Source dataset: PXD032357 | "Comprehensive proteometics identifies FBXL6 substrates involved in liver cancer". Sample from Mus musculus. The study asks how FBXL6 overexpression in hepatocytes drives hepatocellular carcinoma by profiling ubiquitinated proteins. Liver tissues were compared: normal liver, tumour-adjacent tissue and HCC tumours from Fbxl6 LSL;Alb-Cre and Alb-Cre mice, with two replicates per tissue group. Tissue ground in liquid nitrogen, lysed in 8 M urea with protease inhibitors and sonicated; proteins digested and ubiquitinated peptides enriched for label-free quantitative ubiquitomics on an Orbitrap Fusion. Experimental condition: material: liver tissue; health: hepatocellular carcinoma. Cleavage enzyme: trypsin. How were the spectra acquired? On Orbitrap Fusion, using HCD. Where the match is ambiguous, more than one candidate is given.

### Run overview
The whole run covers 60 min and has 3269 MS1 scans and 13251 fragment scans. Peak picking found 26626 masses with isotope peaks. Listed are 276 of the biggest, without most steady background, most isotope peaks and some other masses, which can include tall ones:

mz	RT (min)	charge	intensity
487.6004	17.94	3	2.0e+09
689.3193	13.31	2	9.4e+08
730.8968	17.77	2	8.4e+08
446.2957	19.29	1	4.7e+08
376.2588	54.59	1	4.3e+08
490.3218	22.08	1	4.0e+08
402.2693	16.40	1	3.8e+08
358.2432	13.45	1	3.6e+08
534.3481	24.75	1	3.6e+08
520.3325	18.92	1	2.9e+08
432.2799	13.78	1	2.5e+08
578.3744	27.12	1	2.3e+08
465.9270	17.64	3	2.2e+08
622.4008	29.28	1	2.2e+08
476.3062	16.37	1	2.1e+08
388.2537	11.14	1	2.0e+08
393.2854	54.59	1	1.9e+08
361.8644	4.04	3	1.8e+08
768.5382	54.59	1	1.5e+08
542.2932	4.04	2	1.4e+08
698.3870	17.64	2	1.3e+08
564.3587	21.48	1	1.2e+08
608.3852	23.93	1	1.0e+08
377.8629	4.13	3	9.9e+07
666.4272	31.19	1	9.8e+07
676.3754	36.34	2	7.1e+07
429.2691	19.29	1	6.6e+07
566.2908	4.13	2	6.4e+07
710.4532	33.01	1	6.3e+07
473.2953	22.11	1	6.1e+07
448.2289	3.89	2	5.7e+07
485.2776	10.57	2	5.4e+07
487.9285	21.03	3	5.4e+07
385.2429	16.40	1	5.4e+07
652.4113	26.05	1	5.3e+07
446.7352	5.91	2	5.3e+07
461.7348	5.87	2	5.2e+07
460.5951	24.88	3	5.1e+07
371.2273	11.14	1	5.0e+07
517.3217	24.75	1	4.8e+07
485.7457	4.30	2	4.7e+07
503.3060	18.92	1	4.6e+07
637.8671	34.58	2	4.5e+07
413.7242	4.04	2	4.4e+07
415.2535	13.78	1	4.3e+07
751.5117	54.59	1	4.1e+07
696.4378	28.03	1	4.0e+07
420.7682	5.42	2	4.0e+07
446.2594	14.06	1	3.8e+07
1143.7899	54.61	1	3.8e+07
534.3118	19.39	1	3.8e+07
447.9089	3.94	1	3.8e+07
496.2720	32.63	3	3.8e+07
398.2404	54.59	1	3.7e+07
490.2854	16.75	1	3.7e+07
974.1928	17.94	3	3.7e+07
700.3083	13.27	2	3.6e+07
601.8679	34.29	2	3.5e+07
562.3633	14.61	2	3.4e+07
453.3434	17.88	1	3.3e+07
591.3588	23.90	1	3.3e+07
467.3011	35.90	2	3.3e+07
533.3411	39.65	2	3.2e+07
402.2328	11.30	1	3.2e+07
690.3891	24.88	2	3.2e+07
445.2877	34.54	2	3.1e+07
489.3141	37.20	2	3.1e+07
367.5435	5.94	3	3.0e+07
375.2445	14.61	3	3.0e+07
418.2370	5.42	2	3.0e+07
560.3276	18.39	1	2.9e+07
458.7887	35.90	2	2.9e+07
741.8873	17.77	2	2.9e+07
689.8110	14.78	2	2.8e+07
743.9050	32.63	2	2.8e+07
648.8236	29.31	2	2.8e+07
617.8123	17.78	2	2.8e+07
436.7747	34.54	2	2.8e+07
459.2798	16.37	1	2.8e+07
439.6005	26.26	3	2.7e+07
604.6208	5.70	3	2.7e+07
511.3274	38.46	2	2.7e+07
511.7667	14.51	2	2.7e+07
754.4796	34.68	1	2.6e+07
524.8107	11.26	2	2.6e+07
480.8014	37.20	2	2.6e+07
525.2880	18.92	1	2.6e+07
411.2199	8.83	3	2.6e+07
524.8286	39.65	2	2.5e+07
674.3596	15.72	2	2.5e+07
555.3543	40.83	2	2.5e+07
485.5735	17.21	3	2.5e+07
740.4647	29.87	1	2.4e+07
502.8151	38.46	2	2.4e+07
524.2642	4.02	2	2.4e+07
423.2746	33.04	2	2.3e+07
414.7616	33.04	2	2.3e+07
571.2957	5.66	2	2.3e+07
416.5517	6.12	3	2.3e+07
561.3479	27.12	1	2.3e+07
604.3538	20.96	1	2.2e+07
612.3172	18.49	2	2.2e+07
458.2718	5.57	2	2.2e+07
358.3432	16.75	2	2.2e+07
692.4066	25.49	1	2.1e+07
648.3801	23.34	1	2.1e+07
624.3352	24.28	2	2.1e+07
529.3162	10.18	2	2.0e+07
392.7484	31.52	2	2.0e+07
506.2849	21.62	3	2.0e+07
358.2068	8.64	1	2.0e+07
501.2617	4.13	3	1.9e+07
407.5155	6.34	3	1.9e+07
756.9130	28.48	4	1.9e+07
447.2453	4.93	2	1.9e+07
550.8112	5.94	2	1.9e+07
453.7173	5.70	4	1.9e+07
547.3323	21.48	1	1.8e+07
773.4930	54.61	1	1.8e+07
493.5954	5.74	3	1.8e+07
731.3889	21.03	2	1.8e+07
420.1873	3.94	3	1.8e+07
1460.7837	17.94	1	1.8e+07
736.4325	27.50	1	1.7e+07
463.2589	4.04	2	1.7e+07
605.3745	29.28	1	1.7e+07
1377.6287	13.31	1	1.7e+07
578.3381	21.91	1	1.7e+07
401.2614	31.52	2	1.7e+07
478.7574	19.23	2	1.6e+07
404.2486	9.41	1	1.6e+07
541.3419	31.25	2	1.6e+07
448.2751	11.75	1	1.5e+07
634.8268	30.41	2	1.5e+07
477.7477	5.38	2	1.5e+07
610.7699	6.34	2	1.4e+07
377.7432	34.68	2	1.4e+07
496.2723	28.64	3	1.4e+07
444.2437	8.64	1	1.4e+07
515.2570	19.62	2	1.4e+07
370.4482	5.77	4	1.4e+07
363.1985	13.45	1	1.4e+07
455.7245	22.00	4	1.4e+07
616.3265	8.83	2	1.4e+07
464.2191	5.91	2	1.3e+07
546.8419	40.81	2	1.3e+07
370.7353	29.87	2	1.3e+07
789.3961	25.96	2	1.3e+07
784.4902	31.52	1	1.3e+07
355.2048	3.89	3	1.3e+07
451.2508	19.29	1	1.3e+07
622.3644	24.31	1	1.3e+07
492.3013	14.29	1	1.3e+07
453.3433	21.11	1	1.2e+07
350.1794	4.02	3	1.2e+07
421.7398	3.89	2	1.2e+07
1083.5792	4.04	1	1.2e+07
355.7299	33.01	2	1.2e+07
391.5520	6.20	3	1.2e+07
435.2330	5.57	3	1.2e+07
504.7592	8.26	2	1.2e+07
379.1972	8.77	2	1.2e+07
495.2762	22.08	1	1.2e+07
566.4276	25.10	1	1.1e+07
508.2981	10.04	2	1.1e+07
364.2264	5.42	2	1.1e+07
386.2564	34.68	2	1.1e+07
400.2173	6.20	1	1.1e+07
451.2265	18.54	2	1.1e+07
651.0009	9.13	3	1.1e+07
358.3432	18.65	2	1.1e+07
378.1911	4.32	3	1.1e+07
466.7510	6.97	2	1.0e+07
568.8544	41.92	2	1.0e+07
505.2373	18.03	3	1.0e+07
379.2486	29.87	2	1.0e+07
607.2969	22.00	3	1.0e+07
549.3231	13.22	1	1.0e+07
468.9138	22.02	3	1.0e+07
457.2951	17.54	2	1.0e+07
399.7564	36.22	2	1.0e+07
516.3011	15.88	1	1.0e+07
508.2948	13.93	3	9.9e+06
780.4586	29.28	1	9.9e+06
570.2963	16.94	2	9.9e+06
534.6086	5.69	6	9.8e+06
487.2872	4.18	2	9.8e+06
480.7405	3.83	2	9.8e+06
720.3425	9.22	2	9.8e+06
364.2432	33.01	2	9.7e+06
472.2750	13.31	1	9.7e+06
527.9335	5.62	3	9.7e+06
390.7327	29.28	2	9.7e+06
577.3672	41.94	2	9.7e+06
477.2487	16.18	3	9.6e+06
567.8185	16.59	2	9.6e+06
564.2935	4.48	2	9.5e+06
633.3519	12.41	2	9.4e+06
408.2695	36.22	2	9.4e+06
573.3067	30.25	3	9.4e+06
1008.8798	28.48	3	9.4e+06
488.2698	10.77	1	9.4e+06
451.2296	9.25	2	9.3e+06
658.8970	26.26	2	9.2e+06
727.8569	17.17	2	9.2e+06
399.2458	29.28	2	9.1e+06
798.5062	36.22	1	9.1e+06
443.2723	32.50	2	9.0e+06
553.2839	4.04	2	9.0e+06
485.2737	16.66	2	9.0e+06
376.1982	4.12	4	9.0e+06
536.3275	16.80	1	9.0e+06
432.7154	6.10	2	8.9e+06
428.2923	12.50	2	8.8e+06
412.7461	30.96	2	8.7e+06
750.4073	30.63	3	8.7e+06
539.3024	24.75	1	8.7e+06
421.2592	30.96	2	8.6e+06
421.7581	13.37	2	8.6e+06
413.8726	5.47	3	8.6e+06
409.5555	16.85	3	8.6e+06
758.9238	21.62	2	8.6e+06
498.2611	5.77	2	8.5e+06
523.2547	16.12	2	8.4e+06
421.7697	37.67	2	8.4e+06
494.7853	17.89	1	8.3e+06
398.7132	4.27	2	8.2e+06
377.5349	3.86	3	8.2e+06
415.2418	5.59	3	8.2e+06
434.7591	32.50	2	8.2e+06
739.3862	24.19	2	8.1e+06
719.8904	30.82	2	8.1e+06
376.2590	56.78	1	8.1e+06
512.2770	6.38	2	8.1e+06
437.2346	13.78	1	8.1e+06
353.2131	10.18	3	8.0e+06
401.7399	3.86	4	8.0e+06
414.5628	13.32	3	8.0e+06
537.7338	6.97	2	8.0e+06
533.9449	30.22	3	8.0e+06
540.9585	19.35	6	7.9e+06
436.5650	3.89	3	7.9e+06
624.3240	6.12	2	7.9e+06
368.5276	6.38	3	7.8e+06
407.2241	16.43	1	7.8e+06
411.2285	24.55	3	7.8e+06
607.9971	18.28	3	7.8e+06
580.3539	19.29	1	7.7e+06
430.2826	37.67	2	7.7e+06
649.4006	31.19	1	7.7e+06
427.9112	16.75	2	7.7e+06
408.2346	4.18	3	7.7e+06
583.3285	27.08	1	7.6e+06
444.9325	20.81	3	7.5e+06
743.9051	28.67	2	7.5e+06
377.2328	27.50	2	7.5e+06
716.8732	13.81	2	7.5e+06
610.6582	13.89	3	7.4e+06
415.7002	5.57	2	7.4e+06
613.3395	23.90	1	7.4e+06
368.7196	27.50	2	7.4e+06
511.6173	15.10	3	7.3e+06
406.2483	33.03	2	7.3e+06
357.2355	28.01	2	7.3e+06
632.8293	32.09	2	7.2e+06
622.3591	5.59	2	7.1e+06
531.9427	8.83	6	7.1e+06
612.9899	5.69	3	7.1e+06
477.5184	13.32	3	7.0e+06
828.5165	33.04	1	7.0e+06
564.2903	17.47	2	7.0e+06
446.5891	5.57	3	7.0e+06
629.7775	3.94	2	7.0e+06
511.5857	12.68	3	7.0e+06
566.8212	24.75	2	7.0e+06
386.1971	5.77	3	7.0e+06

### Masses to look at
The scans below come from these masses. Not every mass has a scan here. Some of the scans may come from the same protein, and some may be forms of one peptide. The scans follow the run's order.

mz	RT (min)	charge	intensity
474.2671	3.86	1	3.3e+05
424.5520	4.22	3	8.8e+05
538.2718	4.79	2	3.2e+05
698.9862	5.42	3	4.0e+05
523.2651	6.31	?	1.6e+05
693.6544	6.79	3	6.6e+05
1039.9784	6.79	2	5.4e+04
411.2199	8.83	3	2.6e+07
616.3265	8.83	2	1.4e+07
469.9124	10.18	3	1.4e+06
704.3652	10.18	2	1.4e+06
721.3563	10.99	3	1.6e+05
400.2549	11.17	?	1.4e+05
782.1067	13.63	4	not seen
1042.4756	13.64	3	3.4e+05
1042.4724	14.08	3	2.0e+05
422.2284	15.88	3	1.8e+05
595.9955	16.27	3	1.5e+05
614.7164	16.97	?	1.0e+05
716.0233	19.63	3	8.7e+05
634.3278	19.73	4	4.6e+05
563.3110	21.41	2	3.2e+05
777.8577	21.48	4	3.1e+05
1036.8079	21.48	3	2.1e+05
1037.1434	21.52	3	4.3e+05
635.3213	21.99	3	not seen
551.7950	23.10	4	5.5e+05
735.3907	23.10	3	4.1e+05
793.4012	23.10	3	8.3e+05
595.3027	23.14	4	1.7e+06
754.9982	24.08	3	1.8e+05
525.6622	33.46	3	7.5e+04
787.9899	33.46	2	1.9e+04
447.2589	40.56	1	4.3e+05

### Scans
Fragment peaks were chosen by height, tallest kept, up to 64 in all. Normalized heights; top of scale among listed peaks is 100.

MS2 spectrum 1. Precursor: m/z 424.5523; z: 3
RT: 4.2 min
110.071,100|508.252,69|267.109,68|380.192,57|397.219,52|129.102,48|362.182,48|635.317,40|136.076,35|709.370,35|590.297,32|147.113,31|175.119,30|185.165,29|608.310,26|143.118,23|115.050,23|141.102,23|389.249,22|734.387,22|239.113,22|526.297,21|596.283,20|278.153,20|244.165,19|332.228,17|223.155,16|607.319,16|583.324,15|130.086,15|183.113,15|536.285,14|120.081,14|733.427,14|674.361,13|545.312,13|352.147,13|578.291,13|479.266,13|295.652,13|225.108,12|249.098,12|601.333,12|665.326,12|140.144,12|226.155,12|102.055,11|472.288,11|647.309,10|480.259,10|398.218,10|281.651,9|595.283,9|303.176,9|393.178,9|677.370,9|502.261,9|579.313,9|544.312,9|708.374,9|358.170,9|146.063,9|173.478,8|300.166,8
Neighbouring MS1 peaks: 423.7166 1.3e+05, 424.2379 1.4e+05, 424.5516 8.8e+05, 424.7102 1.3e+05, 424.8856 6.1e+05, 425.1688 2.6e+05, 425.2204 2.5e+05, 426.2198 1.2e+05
Assignment: HELQVEM[+15.9949]K[+114.0429]K
Conf.: near certain, 99%
Annotation: immonium E 102.055, immonium H 110.071, y1-H2O+ 129.102, y1-NH3+ 130.086, y1+ 147.113, a2+ 239.113, b2-H2O+ 249.098, b2+ 267.109, b5-NH3++ 295.652, b3-H2O+ 362.182, b3+ 380.192, y2+ 389.249, y3-CH4SO+ 472.288, a4+ 480.259, b4+ 508.252, y3+ 536.285, b5-NH3+ 590.297, y4-CH4SO+ 601.333, b5+ 607.319, y4+ 665.326

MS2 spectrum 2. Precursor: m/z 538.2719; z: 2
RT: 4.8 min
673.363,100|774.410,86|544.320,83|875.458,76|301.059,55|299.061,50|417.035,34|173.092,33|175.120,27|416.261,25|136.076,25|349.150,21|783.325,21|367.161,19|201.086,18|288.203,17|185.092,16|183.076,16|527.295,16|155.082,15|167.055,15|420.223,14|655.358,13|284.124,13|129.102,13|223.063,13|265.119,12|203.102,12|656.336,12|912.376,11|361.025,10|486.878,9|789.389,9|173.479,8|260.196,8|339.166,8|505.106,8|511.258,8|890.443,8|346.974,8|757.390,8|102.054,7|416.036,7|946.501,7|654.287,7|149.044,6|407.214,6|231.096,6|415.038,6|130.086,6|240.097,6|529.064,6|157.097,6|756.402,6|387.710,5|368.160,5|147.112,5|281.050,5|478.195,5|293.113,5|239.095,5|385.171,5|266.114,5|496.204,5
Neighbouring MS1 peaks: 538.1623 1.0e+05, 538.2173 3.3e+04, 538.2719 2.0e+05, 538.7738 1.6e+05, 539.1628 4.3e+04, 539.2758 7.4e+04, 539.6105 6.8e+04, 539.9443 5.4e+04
Assignment: EATTEQQLR
Conf.: near certain, 99%
Annotation: a1+ 102.054, a2+ 173.092, y1+ 175.120, b2-H2O+ 183.076, internal TT-H2O 185.092, b2+ 201.086, internal TT 203.102, internal TE 231.096, b3-H2O+ 284.124, y2+ 288.203, b4-H2O+ 385.171, y6++ 387.710, y3+ 416.261, y4-NH3+ 527.295, y4+ 544.320, y5-H2O+ 655.358, y5-NH3+ 656.336, y5+ 673.363, y6-H2O+ 756.402, y6-NH3+ 757.390, y6+ 774.410, y7+ 875.458, y8+ 946.501

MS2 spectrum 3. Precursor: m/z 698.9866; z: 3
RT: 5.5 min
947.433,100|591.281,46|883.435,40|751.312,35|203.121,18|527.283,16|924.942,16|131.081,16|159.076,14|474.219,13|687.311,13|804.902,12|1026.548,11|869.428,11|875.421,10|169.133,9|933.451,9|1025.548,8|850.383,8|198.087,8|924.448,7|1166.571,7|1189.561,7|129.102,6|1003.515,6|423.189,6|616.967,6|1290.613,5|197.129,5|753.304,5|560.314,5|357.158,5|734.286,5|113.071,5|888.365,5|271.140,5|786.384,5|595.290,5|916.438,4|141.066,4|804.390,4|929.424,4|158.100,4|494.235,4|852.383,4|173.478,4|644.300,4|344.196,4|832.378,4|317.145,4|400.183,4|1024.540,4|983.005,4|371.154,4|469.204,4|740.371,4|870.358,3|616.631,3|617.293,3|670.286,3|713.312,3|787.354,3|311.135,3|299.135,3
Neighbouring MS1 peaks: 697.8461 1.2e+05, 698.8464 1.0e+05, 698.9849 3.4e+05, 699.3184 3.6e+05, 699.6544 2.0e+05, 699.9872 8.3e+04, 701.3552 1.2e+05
Assignment: ASGTTSNGETK[+114.0429]PVC[+57.0215]PAM[+15.9949]EK
Conf.: near certain, 99%
Annotation: y1-H2O+ 129.102, a2+ 131.081, b2-H2O+ 141.066, b2+ 159.076, internal PV-CO 169.133, internal PV 197.129, b3-H2O+ 198.087, b4-H2O+ 299.135, b4+ 317.145, internal PVC[+57.0215] 357.158, b5-H2O+ 400.183, y3+ 423.189, y8++ 474.219, y4+ 494.235, y5-CH4SO+ 527.283, y5+ 591.281, y9++ 595.290, y6-CH4SO+ 687.311, y6-NH3+ 734.286, y6+ 751.312, y7-CH4SO+ 786.384, y13-NH3++ 787.354, y7-H2O+ 832.378, y7+ 850.383, y8-CH4SO+ 883.435, b10-H2O+ 888.365, y8-H2O+ 929.424, y8+ 947.433, y9+ 1189.561, y10+ 1290.613

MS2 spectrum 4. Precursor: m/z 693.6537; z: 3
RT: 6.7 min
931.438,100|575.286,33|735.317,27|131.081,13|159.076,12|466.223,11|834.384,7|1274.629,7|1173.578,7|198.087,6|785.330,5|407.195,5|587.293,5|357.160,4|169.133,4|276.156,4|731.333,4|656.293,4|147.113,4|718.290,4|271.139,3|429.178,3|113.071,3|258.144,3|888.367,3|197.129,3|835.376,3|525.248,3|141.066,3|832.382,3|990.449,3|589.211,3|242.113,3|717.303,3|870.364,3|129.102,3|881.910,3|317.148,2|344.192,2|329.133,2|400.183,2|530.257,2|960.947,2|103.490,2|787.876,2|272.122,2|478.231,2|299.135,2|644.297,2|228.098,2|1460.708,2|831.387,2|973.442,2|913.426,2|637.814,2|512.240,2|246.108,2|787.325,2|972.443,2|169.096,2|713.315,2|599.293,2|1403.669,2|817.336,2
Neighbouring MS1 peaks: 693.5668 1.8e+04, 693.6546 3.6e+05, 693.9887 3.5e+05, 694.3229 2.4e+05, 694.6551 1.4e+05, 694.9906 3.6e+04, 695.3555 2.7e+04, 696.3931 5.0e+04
Compared with scan 3, this peptide measures about 16.00 Da lighter. The peaks in common include scan 3's b2+ and b4+. Shifted by that mass: that scan's y3+ to 407.195, y4+ to 478.231, y5+ to 575.286, y6+ to 735.317, y7+ to 834.384.
Assignment: ASGTTSNGETK[+114.0429]PVC[+57.0215]PAMEK
Conf.: near certain, 99%
Annotation: y1-H2O+ 129.102, a2+ 131.081, b2-H2O+ 141.066, y1+ 147.113, b2+ 159.076, internal PA 169.096, internal PV-CO 169.133, internal PV 197.129, b3-H2O+ 198.087, internal SGT-H2O 228.098, internal SGT 246.108, y2-H2O+ 258.144, y2+ 276.156, b4-H2O+ 299.135, b4+ 317.148, internal TK[+114.0429] 344.192, internal PVC[+57.0215] 357.160, b5-H2O+ 400.183, y3+ 407.195, internal PAME 429.178, y8++ 466.223, y4+ 478.231, internal PVC[+57.0215]PA 525.248, internal GETK[+114.0429] 530.257, y5+ 575.286, y9++ 587.293, y10++ 637.814, internal PVC[+57.0215]PAM 656.293, y6-H2O+ 717.303, y6-NH3+ 718.290, y6+ 735.317, b9-H2O+ 787.325, y13++ 787.876, y14++ 831.387, y7+ 834.384, y15++ 881.910, b10-H2O+ 888.367, y8-H2O+ 913.426, y8+ 931.438, y17++ 960.947, y9+ 1173.578, y10+ 1274.629, y11+ 1403.669

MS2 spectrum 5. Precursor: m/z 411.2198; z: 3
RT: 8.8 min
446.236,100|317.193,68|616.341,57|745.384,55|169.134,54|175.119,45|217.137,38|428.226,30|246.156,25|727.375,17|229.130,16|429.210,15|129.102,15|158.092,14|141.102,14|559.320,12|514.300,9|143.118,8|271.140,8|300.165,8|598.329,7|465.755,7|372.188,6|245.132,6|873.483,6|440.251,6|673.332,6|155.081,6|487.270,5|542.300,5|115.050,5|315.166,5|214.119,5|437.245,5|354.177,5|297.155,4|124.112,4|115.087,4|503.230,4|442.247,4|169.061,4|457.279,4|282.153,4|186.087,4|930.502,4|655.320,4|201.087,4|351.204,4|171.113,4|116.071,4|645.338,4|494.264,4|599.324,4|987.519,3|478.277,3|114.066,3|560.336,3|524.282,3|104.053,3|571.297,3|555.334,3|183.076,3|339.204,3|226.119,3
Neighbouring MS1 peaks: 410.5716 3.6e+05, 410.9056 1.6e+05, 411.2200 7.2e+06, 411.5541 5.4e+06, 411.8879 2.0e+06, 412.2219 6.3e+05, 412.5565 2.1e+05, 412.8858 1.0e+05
Assignment: LMK[+114.0429]EGLEAAR
Conf.: near certain, 99%
Annotation: immonium M 104.053, internal GL-CO 143.118, y1-NH3+ 158.092, internal GL 171.113, y1+ 175.119, internal EA-H2O 183.076, internal EA 201.087, a2+ 217.137, y2-NH3+ 229.130, b2+ 245.132, y2+ 246.156, y3-NH3+ 300.165, y3+ 317.193, internal K[+114.0429]E-H2O 354.177, internal K[+114.0429]E 372.188, y4-H2O+ 428.226, y4-NH3+ 429.210, y4+ 446.236, b3+ 487.270, y8++ 494.264, internal MK[+114.0429]E 503.230, y5+ 559.320, y6-H2O+ 598.329, y6+ 616.341, a5+ 645.338, b5-H2O+ 655.320, b5+ 673.332, y7-H2O+ 727.375, y7+ 745.384, y8+ 987.519

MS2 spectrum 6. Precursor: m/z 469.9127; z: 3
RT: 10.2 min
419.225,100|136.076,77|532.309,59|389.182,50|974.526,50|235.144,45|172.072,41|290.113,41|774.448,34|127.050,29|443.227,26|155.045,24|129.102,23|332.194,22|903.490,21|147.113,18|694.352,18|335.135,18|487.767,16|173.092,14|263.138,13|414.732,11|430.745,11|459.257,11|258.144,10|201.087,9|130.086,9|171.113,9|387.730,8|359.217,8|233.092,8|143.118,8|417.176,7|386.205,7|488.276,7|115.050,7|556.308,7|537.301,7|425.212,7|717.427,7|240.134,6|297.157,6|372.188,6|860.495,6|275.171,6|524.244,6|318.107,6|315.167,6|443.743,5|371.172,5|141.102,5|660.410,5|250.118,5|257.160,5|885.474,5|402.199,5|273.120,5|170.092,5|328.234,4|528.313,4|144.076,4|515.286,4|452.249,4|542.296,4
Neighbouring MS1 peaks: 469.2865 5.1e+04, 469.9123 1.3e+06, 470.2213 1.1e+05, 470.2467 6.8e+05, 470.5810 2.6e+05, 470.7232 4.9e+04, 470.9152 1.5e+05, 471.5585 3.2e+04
Assignment: GNYVAEK[+114.0429]ISGQK
Conf.: near certain, 99%
Annotation: y1-H2O+ 129.102, y1-NH3+ 130.086, immonium Y 136.076, internal VA-CO 143.118, a2+ 144.076, y1+ 147.113, b2-NH3+ 155.045, internal VA 171.113, b2+ 172.072, internal AE-CO 173.092, internal AE 201.087, internal YV-CO 235.144, y2-H2O+ 257.160, y2-NH3+ 258.144, internal YV 263.138, internal SGQ 273.120, y2+ 275.171, y3-NH3+ 315.167, b3-NH3+ 318.107, y3+ 332.194, b3+ 335.135, internal EK[+114.0429] 372.188, internal ISGQ 386.205, y6++ 387.730, y4-NH3+ 402.199, b4-NH3+ 417.176, y4+ 419.225, internal AEK[+114.0429]-H2O 425.212, internal AEK[+114.0429] 443.227, y7++ 452.249, y8++ 487.767, y5-NH3+ 515.286, y5+ 532.309, y9++ 537.301, internal VAEK[+114.0429] 542.296, internal AEK[+114.0429]I 556.308, y6+ 774.448, y7-H2O+ 885.474, y7+ 903.490, y8+ 974.526

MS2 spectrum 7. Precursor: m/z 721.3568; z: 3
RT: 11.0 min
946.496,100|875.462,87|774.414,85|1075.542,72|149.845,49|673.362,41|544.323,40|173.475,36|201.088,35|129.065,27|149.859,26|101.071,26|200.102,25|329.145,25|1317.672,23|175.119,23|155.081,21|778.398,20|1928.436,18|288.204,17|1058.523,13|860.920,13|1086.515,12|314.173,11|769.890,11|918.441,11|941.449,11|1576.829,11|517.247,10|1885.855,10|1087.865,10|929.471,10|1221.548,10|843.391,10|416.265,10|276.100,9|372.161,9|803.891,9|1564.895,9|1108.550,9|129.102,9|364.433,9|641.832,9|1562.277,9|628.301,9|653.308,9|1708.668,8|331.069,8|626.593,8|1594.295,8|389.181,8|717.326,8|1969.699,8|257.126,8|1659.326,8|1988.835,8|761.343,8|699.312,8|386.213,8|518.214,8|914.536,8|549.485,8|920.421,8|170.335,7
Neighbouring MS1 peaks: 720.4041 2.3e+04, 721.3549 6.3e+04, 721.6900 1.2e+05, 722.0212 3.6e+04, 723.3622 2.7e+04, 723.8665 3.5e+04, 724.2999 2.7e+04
Against scan 2, this peptide measures about 1086.52 Da heavier. Shared peaks include that scan's y1+, y2+, y3+, y4+, y5+, y6+, y7+ and y8+.
Assignment: GAAELM[+15.9949]QQK[+114.0429]EATTEQQLR
Conf.: near certain, 99%
Annotation: a2+ 101.071, b2+ 129.065, y1+ 175.119, b3+ 200.102, internal AE 201.088, internal QQ 257.126, internal M[+15.9949]Q 276.100, y2+ 288.204, internal AEL 314.173, b4+ 329.145, y3+ 416.265, internal LM[+15.9949]QQ 517.247, y4+ 544.323, y5+ 673.362, b7-H2O+ 699.312, b7+ 717.326, y6+ 774.414, y12-H2O++ 778.398, y13++ 860.920, y7+ 875.462, y8-NH3+ 929.471, y8+ 946.496, y9-NH3+ 1058.523, y9+ 1075.542, y10+ 1317.672

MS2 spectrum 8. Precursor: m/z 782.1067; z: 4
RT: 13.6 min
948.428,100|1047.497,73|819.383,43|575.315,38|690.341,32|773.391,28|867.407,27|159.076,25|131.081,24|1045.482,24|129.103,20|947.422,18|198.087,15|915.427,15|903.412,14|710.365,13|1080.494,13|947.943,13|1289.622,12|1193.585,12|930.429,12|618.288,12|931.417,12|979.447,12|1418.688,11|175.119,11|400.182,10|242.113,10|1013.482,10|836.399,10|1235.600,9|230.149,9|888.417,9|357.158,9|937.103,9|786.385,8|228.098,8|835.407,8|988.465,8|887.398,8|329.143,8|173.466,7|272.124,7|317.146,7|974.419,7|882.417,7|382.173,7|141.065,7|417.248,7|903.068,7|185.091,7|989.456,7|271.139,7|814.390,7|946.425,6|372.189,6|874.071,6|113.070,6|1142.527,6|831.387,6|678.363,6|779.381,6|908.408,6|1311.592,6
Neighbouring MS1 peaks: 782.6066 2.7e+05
Assignment: ASGTTSN[+0.9840]GETKPVC[+57.0215]PAM[+15.9949]EK[+114.0429]VEEDGTLER via the M+1 peak
Conf.: very likely, 90%
Annotation: a2+ 131.081, b2-H2O+ 141.065, b2+ 159.076, y1+ 175.119, b3-H2O+ 198.087, internal TK 230.149, b4+ 317.146, internal PVC[+57.0215] 357.158, internal EK[+114.0429] 372.189, b5-H2O+ 400.182, y3+ 417.248, y5+ 575.315, internal M[+15.9949]EK[+114.0429]V 618.288, y6+ 690.341, internal PAM[+15.9949]EK[+114.0429]V 786.385, y7+ 819.383, y14-CH4SO++ 835.407, y14++ 867.407, y22+++ 874.071, y23+++ 903.068, y15-CH4SO++ 915.427, y8-H2O+ 930.429, y8-NH3+ 931.417, y15++ 947.422, y8+ 948.428, y26+++ 989.456, y17-CH4SO++ 1013.482, y17++ 1045.482, y9+ 1047.497, b20-NH3++ 1080.494, y10+ 1289.622, y11+ 1418.688

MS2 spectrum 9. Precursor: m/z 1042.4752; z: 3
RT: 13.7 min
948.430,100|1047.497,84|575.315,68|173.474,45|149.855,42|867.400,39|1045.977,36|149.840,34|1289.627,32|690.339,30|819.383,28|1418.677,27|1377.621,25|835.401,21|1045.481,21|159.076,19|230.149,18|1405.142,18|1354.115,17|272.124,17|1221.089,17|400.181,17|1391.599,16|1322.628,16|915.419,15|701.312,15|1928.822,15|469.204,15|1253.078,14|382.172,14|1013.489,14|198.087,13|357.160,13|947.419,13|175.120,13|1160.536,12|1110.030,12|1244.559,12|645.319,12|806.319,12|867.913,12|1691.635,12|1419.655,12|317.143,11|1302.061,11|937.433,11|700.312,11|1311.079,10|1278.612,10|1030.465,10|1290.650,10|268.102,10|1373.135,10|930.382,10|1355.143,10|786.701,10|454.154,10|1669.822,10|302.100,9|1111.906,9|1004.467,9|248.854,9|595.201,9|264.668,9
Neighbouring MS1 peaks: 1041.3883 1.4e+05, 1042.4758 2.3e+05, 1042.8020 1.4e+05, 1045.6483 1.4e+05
Assignment: ASGTTSN[+0.9840]GETKPVC[+57.0215]PAM[+15.9949]EK[+114.0429]VEEDGTLER via the M+1 peak
Conf.: very likely, 90%
Annotation: b2+ 159.076, y1+ 175.120, b3-H2O+ 198.087, internal TK 230.149, internal N[+0.9840]GE 302.100, b4+ 317.143, internal PVC[+57.0215] 357.160, b5-H2O+ 400.181, y5+ 575.315, y10++ 645.319, y6+ 690.339, b9+ 806.319, y7+ 819.383, y14-CH4SO++ 835.401, y14++ 867.400, y15-CH4SO++ 915.419, y15++ 947.419, y8+ 948.430, y9-NH3+ 1030.465, y17++ 1045.481, y17++ M+1 1045.977, y9+ 1047.497, y21-CH4SO++ 1221.089, y21-NH3++ 1244.559, y21++ 1253.078, y10+ 1289.627, y22-NH3++ 1302.061, y23++ 1354.115, b14+ 1391.599, y11+ 1418.677

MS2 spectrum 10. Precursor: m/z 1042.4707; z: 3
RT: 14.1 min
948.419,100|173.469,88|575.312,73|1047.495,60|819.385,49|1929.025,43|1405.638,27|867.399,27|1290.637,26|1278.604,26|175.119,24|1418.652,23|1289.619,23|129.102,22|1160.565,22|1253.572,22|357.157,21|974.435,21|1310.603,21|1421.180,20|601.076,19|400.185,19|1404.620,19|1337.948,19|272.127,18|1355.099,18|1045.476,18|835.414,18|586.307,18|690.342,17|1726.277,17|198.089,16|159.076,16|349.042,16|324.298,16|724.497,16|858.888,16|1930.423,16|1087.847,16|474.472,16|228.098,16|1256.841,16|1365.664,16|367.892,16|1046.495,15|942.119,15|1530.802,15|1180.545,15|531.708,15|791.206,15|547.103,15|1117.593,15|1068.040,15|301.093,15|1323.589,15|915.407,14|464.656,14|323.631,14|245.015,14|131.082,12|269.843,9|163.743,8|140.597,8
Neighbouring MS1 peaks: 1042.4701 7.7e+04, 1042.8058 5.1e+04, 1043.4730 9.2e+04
Assignment: ASGTTSN[+0.9840]GETKPVC[+57.0215]PAM[+15.9949]EK[+114.0429]VEEDGTLER via the M+1 peak
Conf.: very likely, 90%
Annotation: a2+ 131.082, b2+ 159.076, y1+ 175.119, b3-H2O+ 198.089, internal PVC[+57.0215] 357.157, b5-H2O+ 400.185, y5+ 575.312, y6+ 690.342, y7+ 819.385, y14-NH3++ 858.888, y14++ 867.399, y8+ 948.419, y17++ 1045.476, y9+ 1047.495, y10+ 1289.619, y22++ 1310.603, y24++ 1404.620, y11+ 1418.652

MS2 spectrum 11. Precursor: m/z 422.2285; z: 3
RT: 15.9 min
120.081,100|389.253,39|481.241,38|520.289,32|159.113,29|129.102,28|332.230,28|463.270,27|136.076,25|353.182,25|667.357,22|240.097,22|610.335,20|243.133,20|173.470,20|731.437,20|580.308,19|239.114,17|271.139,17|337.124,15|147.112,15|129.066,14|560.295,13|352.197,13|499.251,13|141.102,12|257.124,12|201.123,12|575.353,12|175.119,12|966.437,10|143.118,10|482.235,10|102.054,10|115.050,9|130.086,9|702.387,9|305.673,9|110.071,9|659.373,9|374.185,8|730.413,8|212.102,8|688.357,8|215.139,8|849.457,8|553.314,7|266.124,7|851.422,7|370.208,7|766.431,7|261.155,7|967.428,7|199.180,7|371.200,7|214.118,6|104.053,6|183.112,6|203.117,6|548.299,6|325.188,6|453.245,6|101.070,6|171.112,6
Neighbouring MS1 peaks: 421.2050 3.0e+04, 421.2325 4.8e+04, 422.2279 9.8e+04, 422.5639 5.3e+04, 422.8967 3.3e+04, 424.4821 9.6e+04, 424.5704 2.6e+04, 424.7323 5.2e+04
Assignment: QQLEVFMK[+114.0429]K
Conf.: near certain, 99%
Annotation: a1+ 101.070, immonium E 102.054, immonium M 104.053, immonium F 120.081, y1-H2O+ 129.102, y1-NH3+ 130.086, y1+ 147.112, internal LE-CO 215.139, b2-H2O+ 239.114, b2-NH3+ 240.097, internal LE 243.133, b2+ 257.124, b3-H2O+ 352.197, b3-NH3+ 353.182, b3+ 370.208, internal MK[+114.0429] 374.185, y2+ 389.253, b4-H2O+ 481.241, b4+ 499.251, y3+ 520.289, y8-NH3++ 560.295, b5-H2O+ 580.308, y4+ 667.357, y5+ 766.431

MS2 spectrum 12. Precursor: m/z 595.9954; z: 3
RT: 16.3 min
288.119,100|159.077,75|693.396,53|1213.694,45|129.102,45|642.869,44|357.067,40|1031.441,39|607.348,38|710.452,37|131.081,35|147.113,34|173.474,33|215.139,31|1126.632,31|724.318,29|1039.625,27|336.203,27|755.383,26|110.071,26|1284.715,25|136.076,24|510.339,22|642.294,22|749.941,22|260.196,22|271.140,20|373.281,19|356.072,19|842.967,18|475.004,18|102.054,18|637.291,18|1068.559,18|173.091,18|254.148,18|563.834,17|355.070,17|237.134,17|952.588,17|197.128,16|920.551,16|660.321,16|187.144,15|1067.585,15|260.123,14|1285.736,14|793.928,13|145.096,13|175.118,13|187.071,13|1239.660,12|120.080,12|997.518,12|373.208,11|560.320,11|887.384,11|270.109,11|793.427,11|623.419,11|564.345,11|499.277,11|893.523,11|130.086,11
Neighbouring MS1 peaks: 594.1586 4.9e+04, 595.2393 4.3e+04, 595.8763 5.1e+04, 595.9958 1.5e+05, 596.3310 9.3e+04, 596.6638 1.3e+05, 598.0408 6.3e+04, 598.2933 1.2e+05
Assignment: TGEITASSSK[+114.0429]SLHLLK
Conf.: near certain, 99%
Annotation: immonium E 102.054, immonium H 110.071, y1-H2O+ 129.102, y1-NH3+ 130.086, a2+ 131.081, internal TA-CO 145.096, y1+ 147.113, b2+ 159.077, internal TA 173.091, internal GE 187.071, y3++ 187.144, internal IT-H2O 197.128, internal IT 215.139, a3+ 260.123, y2+ 260.196, b3-H2O+ 270.109, b3+ 288.119, internal ITAS 373.208, y3+ 373.281, y4+ 510.339, y9++ 563.834, y10++ 607.348, y5+ 623.419, y11++ 642.869, b7+ 660.321, y12++ 693.396, y6+ 710.452, y13++ 749.941, b14-NH3++ 755.383, y15++ 842.967, y7+ 952.588, y8+ 1039.625, y10+ 1213.694, y11+ 1284.715

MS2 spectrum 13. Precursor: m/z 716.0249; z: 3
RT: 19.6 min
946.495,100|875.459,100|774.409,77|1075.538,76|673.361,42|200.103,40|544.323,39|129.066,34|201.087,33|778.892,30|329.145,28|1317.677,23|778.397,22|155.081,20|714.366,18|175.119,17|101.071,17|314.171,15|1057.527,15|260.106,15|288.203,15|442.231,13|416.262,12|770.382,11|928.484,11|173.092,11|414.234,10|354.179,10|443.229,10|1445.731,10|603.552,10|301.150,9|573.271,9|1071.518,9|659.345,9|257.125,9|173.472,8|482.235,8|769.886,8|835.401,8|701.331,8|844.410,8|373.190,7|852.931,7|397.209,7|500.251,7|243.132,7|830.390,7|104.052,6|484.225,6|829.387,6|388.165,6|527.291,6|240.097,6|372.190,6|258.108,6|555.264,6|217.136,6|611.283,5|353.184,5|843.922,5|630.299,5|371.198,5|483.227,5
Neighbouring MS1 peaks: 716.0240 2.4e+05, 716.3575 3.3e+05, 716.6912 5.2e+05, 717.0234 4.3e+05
Relative to scan 7, this peptide measures about 16.00 Da lighter. The peaks in common include that scan's y3+, y4+, y5+, y6+, y7+, y8+, y9+ and y10+. Shifted by that mass: scan 7's b7+ to 701.331.
Assignment: GAAELMQQK[+114.0429]EATTEQQLR
Conf.: near certain, 99%
Annotation: a2+ 101.071, immonium M 104.052, b2+ 129.066, internal AT-H2O 155.081, internal AT 173.092, y1+ 175.119, b3+ 200.103, internal AE 201.087, internal EQ-H2O 240.097, internal EL 243.132, internal QQ 257.125, internal EQ 258.108, internal MQ 260.106, y2+ 288.203, a4+ 301.150, internal AEL 314.171, b4+ 329.145, internal K[+114.0429]E-H2O 354.179, internal K[+114.0429]E 372.190, internal LMQ 373.190, internal MQQ 388.165, a5+ 414.234, y3+ 416.262, b5+ 442.231, internal K[+114.0429]EA 443.229, y4-NH3+ 527.291, y4+ 544.323, b6-H2O+ 555.264, b6+ 573.271, internal MQQK[+114.0429] 630.299, y10++ 659.345, y5+ 673.361, b7+ 701.331, y11-H2O++ 714.366, y6+ 774.409, y12-H2O++ 778.397, y12-NH3++ 778.892, b8+ 829.387, y13-H2O++ 843.922, y13-NH3++ 844.410, y7+ 875.459, y8-H2O+ 928.484, y8+ 946.495, y9-H2O+ 1057.527, b9+ 1071.518, y9+ 1075.538, y10+ 1317.677, y11+ 1445.731

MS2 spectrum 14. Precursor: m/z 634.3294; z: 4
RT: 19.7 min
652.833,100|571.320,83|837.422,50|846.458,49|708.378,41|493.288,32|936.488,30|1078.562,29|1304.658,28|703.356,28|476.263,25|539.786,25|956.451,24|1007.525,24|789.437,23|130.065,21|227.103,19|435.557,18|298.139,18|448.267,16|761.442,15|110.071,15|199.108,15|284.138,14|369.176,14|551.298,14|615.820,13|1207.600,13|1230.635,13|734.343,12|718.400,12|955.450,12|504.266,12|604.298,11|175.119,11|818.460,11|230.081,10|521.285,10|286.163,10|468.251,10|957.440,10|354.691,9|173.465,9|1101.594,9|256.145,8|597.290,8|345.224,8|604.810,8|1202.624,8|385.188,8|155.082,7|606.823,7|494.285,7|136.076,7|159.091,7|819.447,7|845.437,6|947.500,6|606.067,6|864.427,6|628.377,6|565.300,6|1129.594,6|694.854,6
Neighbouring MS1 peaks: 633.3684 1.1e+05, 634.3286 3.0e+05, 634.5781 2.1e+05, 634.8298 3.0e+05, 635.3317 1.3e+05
Assignment: RGYVK[+114.0429]AGPWTPEAAVEHPEAVR
Conf.: near certain, 99%
Annotation: immonium H 110.071, immonium Y 136.076, internal GP 155.082, immonium W 159.091, y1+ 175.119, internal TP 199.108, internal PE 227.103, internal PW-CO 256.145, internal PW 284.138, y5++ 286.163, internal PEA 298.139, y3+ 345.224, y6++ 354.691, internal PEAA 369.176, internal PWT 385.188, y12+++ 435.557, a4+ 448.267, b4+ 476.263, y9++ 504.266, y10++ 539.786, b9++ 565.300, y5+ 571.320, internal PEAAVE 597.290, b10-H2O++ 606.823, b10++ 615.820, y12++ 652.833, y13++ 703.356, y6+ 708.378, b5+ 718.400, a6+ 761.442, b6+ 789.437, a7+ 818.460, y7+ 837.422, p+++ 845.437, b7+ 846.458, y16-H2O++ 864.427, y8+ 936.488, y9+ 1007.525, y10+ 1078.562, a9+ 1101.594, b9+ 1129.594, y11+ 1207.600, b10+ 1230.635, y12+ 1304.658

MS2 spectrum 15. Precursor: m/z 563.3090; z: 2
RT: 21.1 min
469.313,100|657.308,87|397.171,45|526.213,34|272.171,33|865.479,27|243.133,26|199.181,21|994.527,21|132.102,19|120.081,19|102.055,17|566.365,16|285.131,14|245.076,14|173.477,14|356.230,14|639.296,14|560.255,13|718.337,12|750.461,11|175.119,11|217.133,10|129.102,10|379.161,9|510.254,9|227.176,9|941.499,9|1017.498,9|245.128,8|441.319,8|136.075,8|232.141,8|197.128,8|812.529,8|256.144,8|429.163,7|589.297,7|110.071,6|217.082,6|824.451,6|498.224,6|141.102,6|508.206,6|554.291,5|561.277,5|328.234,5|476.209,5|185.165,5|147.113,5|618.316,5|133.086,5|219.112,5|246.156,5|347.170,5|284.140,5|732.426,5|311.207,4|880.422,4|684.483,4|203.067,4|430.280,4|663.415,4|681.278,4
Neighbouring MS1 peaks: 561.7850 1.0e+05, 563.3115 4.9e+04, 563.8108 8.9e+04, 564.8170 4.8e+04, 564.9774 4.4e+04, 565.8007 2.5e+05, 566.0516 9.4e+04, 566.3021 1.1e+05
Assignment: K[+114.0429]LLPPSDEL
Conf.: near certain, 99%
Annotation: immonium E 102.055, y1+ 132.102, internal LL-CO 199.181, internal SD 203.067, internal DE-CO 217.082, internal LL 227.176, y2-H2O+ 243.133, internal DE 245.076, a2+ 328.234, b2+ 356.230, internal PPSD 397.171, internal PSDE 429.163, a3+ 441.319, b3+ 469.313, internal PPSDE 526.213, y5+ 560.255, b4+ 566.365, y6-H2O+ 639.296, y6+ 657.308, b5+ 663.415, b7+ 865.479, b8+ 994.527

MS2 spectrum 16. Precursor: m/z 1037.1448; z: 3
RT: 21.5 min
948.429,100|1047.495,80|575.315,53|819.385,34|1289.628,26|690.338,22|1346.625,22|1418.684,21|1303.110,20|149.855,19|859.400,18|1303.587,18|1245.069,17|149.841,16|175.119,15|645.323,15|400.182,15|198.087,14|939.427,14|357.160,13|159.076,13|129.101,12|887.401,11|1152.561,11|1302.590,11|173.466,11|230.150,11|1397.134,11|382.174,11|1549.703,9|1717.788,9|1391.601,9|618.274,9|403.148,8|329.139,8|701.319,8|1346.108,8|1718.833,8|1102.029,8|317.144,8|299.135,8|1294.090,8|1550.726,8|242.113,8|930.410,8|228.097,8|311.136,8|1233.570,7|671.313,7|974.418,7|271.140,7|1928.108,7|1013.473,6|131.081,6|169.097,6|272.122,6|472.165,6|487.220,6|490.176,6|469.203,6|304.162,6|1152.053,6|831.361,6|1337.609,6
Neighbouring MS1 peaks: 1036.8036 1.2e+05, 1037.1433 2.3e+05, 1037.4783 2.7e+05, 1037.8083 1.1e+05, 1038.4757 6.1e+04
Assignment: ASGTTSN[+0.9840]GETKPVC[+57.0215]PAMEK[+114.0429]VEEDGTLER via the M+1 peak
Conf.: very likely, 90%
Annotation: a2+ 131.081, b2+ 159.076, internal PA 169.097, y1+ 175.119, b3-H2O+ 198.087, internal TK 230.150, b4-H2O+ 299.135, y2+ 304.162, b4+ 317.144, internal PVC[+57.0215] 357.160, b5-H2O+ 400.182, b6-H2O+ 487.220, y5+ 575.315, y10++ 645.323, internal PAMEK[+114.0429] 671.313, y6+ 690.338, y11-NH3++ 701.319, y7+ 819.385, y14++ 859.400, y8-H2O+ 930.410, y15++ 939.427, y8+ 948.429, y9+ 1047.495, y19++ 1152.053, y19++ M+1 1152.561, y21++ 1245.069, y10+ 1289.628, y22-NH3++ 1294.090, y22++ 1302.590, b25-H2O++ 1337.609, y23++ 1346.108, b14+ 1391.601, y11+ 1418.684, y12+ 1549.703, y14+ 1717.788

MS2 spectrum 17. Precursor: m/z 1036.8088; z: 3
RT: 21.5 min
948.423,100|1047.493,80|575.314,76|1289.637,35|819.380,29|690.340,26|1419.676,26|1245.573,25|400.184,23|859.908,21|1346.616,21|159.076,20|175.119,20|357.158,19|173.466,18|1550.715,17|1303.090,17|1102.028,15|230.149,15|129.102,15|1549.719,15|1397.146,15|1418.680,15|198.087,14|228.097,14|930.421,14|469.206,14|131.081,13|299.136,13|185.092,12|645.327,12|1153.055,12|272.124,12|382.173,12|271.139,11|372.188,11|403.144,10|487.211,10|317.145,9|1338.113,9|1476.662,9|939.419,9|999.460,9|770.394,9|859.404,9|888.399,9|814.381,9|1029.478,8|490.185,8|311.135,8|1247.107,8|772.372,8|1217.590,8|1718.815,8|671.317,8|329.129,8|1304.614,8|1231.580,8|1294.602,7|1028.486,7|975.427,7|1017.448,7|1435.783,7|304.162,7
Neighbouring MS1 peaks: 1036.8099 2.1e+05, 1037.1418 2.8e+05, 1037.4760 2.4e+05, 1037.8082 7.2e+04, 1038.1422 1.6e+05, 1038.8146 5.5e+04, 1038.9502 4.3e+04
Assignment: ASGTTSN[+0.9840]GETKPVC[+57.0215]PAMEK[+114.0429]VEEDGTLER
Conf.: very likely, 90%
Annotation: a2+ 131.081, b2+ 159.076, y1+ 175.119, b3-H2O+ 198.087, internal TK 230.149, b4-H2O+ 299.136, y2+ 304.162, b4+ 317.145, internal C[+57.0215]PA 329.129, internal PVC[+57.0215] 357.158, internal EK[+114.0429] 372.188, b5-H2O+ 400.184, internal N[+0.9840]GET 403.144, b6-H2O+ 487.211, y5+ 575.314, y10++ 645.327, internal PAMEK[+114.0429] 671.317, y6+ 690.340, y7+ 819.380, y14++ 859.404, y8-H2O+ 930.421, y15++ 939.419, y8+ 948.423, b11-H2O+ 1017.448, y17-H2O++ 1028.486, y9-H2O+ 1029.478, y9+ 1047.493, b13+ 1231.580, y10+ 1289.637, y11+ 1418.680, y12+ 1549.719, y12+ M+1 1550.715

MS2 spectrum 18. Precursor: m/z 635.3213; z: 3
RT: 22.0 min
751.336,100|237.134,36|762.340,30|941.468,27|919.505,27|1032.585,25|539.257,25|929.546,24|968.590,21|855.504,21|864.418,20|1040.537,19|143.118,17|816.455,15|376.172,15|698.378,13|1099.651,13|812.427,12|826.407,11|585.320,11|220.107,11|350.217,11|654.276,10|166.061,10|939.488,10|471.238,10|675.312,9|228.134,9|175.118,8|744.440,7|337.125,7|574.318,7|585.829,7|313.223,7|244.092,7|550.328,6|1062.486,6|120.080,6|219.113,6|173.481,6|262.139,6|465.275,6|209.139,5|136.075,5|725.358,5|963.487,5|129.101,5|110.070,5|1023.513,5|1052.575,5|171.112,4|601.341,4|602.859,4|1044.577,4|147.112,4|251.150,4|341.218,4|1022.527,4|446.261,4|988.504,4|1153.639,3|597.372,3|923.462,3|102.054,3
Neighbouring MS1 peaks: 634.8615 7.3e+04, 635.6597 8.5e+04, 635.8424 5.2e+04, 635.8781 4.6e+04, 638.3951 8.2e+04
Assignment: K[+114.0429]SGPTLNEVIPDSYNR
Conf.: near certain, 99%
Annotation: immonium E 102.054, immonium Y 136.075, y1+ 175.118, y6++ 376.172, b8++ 471.238, y4+ 539.257, b6+ 698.378, y6+ 751.336, b7+ 812.427, y7+ 864.418, b8-H2O+ 923.462, b8+ 941.468, y8+ 963.487, b9-H2O+ 1022.527, b9-NH3+ 1023.513, b9+ 1040.537
Apparently also in the isolation window: AFIITGQTYTR [z=2] - b2+ 219.113, y6+ 725.358, y7+ 826.407, y8+ 939.488, y9+ 1052.575

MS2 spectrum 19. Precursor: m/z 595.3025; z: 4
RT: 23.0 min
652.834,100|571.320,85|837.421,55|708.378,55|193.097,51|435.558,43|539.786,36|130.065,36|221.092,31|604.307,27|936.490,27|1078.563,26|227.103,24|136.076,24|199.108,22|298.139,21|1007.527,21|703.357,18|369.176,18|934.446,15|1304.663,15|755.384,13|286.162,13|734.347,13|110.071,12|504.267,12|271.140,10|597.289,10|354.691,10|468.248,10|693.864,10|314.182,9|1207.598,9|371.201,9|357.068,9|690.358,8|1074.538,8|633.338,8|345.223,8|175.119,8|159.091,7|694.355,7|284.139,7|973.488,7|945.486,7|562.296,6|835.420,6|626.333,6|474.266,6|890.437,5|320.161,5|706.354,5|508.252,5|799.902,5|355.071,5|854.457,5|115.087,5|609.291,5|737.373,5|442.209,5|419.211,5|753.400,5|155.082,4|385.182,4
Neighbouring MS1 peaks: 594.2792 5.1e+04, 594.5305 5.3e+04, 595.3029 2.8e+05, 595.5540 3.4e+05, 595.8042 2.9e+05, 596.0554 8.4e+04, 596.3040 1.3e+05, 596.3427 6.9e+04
Relative to scan 14, this peptide measures about 156.11 Da lighter. Recurring here: that scan's y9++, y10+, y10++, y11+, y12+, y12++, y12+++ and y13++. Moved by the same mass: that scan's b4+ to 320.161 (b3+ here), b5+ to 562.296 (b4+ here), b6+ to 633.338 (b5+ here), b7+ to 690.358 (b6+ here), b9+ to 973.488 (b8+ here).
Assignment: GYVK[+114.0429]AGPWTPEAAVEHPEAVR
Conf.: near certain, 99%
Annotation: immonium H 110.071, immonium Y 136.076, internal GP 155.082, immonium W 159.091, y1+ 175.119, a2+ 193.097, internal TP 199.108, b2+ 221.092, internal PE 227.103, internal PW 284.139, y5++ 286.162, internal PEA 298.139, internal K[+114.0429]A 314.182, b3+ 320.161, y3+ 345.223, y6++ 354.691, internal PEAA 369.176, internal K[+114.0429]AG 371.201, y7++ 419.211, y12+++ 435.558, internal GPWT 442.209, internal PEAAV 468.248, y4+ 474.266, y9++ 504.267, y10++ 539.786, b4+ 562.296, y5+ 571.320, internal PEAAVE 597.289, y11++ 604.307, b5+ 633.338, y12++ 652.834, b6+ 690.358, y13-H2O++ 694.355, y13++ 703.357, y6+ 708.378, y7+ 837.421, y8+ 936.490, b8+ 973.488, y9+ 1007.527, b9+ 1074.538, y10+ 1078.563, y11+ 1207.598, y12+ 1304.663

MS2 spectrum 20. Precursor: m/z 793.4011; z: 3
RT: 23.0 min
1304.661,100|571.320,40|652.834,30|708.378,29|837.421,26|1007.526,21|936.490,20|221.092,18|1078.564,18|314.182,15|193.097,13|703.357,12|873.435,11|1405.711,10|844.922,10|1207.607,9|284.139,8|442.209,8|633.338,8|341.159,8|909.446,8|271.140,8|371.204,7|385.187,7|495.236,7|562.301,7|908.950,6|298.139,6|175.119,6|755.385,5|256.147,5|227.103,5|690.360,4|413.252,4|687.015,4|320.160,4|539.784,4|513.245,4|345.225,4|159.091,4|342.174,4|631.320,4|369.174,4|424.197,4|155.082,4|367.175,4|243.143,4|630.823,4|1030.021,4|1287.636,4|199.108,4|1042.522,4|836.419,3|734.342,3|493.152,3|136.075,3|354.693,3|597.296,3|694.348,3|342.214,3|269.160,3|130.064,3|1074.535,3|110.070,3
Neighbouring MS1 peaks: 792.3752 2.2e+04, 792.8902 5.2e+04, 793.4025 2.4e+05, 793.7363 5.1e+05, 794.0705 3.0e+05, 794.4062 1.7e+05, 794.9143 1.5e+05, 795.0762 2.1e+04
The same neutral mass as scan 19, at another charge and at about the same time. Shared peaks include scan 19's y8+, y9+, y10+, y10++, y11+, y12+, y12++ and y13++.
Assignment: GYVK[+114.0429]AGPWTPEAAVEHPEAVR
Conf.: near certain, 99%
Annotation: immonium H 110.070, immonium Y 136.075, internal GP 155.082, immonium W 159.091, y1+ 175.119, a2+ 193.097, internal TP 199.108, b2+ 221.092, internal PE 227.103, internal PW 284.139, internal PEA 298.139, internal K[+114.0429]A 314.182, b3+ 320.160, internal GPW 341.159, internal VK[+114.0429] 342.214, y3+ 345.225, y6++ 354.693, internal PWT-H2O 367.175, internal PEAA 369.174, internal K[+114.0429]AG 371.204, internal PWT 385.187, internal VK[+114.0429]A 413.252, internal GPWT 442.209, y10++ 539.784, b4+ 562.301, y5+ 571.320, b5+ 633.338, y12++ 652.834, y18+++ 687.015, b6+ 690.360, y13-H2O++ 694.348, y13++ 703.357, y6+ 708.378, y7+ 837.421, y15++ 844.922, y16++ 873.435, y17++ 908.950, y17++ M+1 909.446, y8+ 936.490, y9+ 1007.526, y18++ 1030.021, b9+ 1074.535, y10+ 1078.564, y11+ 1207.607, y12-NH3+ 1287.636, y12+ 1304.661, y13+ 1405.711

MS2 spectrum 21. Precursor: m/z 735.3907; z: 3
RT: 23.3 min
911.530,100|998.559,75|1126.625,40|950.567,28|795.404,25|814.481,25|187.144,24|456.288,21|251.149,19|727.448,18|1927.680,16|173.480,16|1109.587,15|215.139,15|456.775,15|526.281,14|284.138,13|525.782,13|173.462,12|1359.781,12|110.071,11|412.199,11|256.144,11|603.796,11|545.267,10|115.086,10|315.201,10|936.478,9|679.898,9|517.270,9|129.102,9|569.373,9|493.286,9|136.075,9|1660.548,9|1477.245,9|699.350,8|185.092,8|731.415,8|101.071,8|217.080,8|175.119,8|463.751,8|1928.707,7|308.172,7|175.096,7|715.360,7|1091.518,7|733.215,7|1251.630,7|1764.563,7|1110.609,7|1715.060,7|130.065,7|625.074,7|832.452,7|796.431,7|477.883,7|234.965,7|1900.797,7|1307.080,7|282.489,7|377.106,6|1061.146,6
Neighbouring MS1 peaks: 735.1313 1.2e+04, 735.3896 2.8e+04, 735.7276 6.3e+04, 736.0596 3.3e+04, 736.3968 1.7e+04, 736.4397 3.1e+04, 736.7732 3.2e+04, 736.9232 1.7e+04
Assignment: IHK[+114.0429]TSNPWQSPSGTLPALR
Conf.: near certain, 99%
Annotation: immonium Q 101.071, immonium H 110.071, y1+ 175.119, internal SP 185.092, internal TL-CO 187.144, internal TL 215.139, b2+ 251.149, internal PW-CO 256.144, internal PW 284.138, internal PWQ 412.199, y4+ 456.288, b3+ 493.286, internal K[+114.0429]TSN 545.267, y5+ 569.373, b9++ 603.796, y7+ 727.448, b6+ 795.404, y8+ 814.481, y9+ 911.530, y10+ 998.559, y11-NH3+ 1109.587, y11+ 1126.625

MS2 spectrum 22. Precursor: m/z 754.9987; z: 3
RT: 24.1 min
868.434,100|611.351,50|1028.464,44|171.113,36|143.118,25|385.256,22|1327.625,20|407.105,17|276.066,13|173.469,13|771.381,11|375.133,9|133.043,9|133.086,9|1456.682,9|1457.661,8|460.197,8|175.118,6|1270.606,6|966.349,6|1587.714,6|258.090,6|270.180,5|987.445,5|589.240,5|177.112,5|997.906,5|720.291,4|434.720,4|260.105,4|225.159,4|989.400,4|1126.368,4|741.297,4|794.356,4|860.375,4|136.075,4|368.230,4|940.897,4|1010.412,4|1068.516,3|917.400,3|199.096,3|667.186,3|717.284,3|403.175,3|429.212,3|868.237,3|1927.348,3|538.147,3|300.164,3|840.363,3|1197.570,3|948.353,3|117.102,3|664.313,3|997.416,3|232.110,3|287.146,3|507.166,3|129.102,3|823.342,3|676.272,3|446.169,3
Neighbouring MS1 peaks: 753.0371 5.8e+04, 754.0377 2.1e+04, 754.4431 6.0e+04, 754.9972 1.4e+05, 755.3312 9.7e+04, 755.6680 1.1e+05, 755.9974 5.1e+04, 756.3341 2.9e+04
Assignment: VAVC[+57.0215]DMMEGK[+114.0429]C[+57.0215]PC[+57.0215]PEPLR
Conf.: near certain, 99%
Annotation: immonium C(cam) 133.043, a2+ 143.118, b2+ 171.113, y1+ 175.118, internal VC[+57.0215]-CO 232.110, internal C[+57.0215]P 258.090, internal VC[+57.0215] 260.105, b3+ 270.180, internal C[+57.0215]D 276.066, internal GK[+114.0429] 300.164, y3-NH3+ 368.230, internal VC[+57.0215]D 375.133, y3+ 385.256, internal K[+114.0429]C[+57.0215] 403.175, internal C[+57.0215]DM 407.105, internal EGK[+114.0429] 429.212, y7++ 434.720, internal AVC[+57.0215]D 446.169, internal GK[+114.0429]C[+57.0215] 460.197, internal C[+57.0215]DMM 538.147, internal EGK[+114.0429]C[+57.0215] 589.240, y5+ 611.351, y10++ 664.313, b6+ 676.272, y6+ 771.381, y12++ 794.356, y7+ 868.434, y14++ 917.400, y15++ 997.416, y8+ 1028.464, y9+ 1270.606, y10+ 1327.625, y11+ 1456.682, y12+ 1587.714

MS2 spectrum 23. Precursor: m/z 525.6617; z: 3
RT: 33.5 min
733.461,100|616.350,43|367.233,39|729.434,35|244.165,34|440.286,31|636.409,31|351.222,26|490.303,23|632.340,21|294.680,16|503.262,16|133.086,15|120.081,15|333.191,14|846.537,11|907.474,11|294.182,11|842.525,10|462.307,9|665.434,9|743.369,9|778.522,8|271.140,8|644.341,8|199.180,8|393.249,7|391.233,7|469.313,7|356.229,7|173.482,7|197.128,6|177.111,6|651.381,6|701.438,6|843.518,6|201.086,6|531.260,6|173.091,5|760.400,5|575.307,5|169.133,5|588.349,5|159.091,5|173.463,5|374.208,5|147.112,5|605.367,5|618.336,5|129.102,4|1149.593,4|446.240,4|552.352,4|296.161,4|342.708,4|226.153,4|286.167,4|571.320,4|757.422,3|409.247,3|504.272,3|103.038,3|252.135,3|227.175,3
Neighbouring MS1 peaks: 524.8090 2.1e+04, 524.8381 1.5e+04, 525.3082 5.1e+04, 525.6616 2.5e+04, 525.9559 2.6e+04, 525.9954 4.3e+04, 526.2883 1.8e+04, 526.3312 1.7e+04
Assignment: IK[+114.0429]M[+15.9949]LILPPVPVPK
Conf.: near certain, 99%
Annotation: y1-H2O+ 129.102, y1+ 147.112, internal PV-CO 169.133, internal PV 197.128, internal LI-CO 199.180, y2-H2O+ 226.153, internal LI 227.175, y2+ 244.165, b3++ 252.135, internal PPV 294.182, b2+ 356.229, y7++ 367.233, internal M[+15.9949]LI 374.208, internal PPVP 391.233, internal PVPV 393.249, y4+ 440.286, internal PPVPV 490.303, b3+ 503.262, b4-CH4SO+ 552.352, a4+ 588.349, b4+ 616.350, y6+ 636.409, b5-CH4SO+ 665.434, a5+ 701.438, b5+ 729.434, y7+ 733.461, b6-CH4SO+ 778.522, b6+ 842.525, y8+ 846.537

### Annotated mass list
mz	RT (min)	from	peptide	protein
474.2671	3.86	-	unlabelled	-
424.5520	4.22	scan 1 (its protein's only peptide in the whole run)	HELQVEM[+15.9949]K[+114.0429]K	Diaph1 (rests on one peptide)
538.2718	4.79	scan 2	EATTEQQLR	Bhmt
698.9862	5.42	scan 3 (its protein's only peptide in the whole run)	ASGTTSNGETK[+114.0429]PVC[+57.0215]PAM[+15.9949]EK	Slc6a13 (rests on one peptide)
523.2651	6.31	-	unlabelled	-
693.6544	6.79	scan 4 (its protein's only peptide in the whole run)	ASGTTSNGETK[+114.0429]PVC[+57.0215]PAMEK	Slc6a13 (rests on one peptide)
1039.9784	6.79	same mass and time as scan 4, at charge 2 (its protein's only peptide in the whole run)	ASGTTSNGETK[+114.0429]PVC[+57.0215]PAMEK	Slc6a13 (rests on one peptide)
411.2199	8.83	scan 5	LMK[+114.0429]EGLEAAR	Bhmt
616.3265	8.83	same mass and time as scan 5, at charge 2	LMK[+114.0429]EGLEAAR	Bhmt
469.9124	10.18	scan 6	GNYVAEK[+114.0429]ISGQK	Bhmt
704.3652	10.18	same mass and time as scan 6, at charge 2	GNYVAEK[+114.0429]ISGQK	Bhmt
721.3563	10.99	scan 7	GAAELM[+15.9949]QQK[+114.0429]EATTEQQLR	Bhmt
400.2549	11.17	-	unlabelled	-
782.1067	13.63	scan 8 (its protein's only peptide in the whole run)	ASGTTSN[+0.9840]GETKPVC[+57.0215]PAM[+15.9949]EK[+114.0429]VEEDGTLER via the M+1 peak	Slc6a13 (rests on one peptide)
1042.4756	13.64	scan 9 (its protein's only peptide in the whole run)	ASGTTSN[+0.9840]GETKPVC[+57.0215]PAM[+15.9949]EK[+114.0429]VEEDGTLER via the M+1 peak	Slc6a13 (rests on one peptide)
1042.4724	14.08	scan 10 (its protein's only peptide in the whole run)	ASGTTSN[+0.9840]GETKPVC[+57.0215]PAM[+15.9949]EK[+114.0429]VEEDGTLER via the M+1 peak	Slc6a13 (rests on one peptide)
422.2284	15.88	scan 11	QQLEVFMK[+114.0429]K	Bhmt
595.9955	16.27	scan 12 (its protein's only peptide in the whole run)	TGEITASSSK[+114.0429]SLHLLK	Nploc4 (rests on one peptide)
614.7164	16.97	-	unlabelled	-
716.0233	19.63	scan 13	GAAELMQQK[+114.0429]EATTEQQLR	Bhmt
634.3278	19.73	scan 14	RGYVK[+114.0429]AGPWTPEAAVEHPEAVR	Bhmt
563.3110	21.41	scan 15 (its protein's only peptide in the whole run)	K[+114.0429]LLPPSDEL	Abca6 (rests on one peptide)
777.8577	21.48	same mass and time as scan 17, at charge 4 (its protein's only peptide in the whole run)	ASGTTSN[+0.9840]GETKPVC[+57.0215]PAMEK[+114.0429]VEEDGTLER	Slc6a13 (rests on one peptide)
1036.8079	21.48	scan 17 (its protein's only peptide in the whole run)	ASGTTSN[+0.9840]GETKPVC[+57.0215]PAMEK[+114.0429]VEEDGTLER	Slc6a13 (rests on one peptide)
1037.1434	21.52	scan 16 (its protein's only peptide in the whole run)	ASGTTSN[+0.9840]GETKPVC[+57.0215]PAMEK[+114.0429]VEEDGTLER via the M+1 peak	Slc6a13 (rests on one peptide)
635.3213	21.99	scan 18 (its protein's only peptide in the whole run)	K[+114.0429]SGPTLNEVIPDSYNR	Ahctf1 (rests on one peptide)
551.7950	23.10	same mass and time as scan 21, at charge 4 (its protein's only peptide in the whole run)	IHK[+114.0429]TSNPWQSPSGTLPALR	Mtx1 (rests on one peptide)
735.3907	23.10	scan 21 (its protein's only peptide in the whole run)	IHK[+114.0429]TSNPWQSPSGTLPALR	Mtx1 (rests on one peptide)
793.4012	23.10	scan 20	GYVK[+114.0429]AGPWTPEAAVEHPEAVR	Bhmt
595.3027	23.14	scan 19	GYVK[+114.0429]AGPWTPEAAVEHPEAVR	Bhmt
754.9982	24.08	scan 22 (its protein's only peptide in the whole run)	VAVC[+57.0215]DMMEGK[+114.0429]C[+57.0215]PC[+57.0215]PEPLR	Ube2z (rests on one peptide)
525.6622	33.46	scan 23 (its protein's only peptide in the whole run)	IK[+114.0429]M[+15.9949]LILPPVPVPK	Ghr (rests on one peptide)
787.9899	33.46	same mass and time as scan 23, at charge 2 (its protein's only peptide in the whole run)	IK[+114.0429]M[+15.9949]LILPPVPVPK	Ghr (rests on one peptide)
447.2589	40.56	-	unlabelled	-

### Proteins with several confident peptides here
- Scans 2, 5, 6, 7, 11, 13, 14, 19 and 20: 7 peptides of Betaine--homocysteine S-methyltransferase 1 (Bhmt, O35490). These scans cover residues 36-57, 87-98, 143-151, 230-239 and 378-395 of its 407 residues.
- Scans 3, 4, 8, 9, 10, 16 and 17: 2 peptides of Sodium- and chloride-dependent GABA transporter 2 (Slc6a13, P31649). These scans cover residues 5-32 of its 602 residues.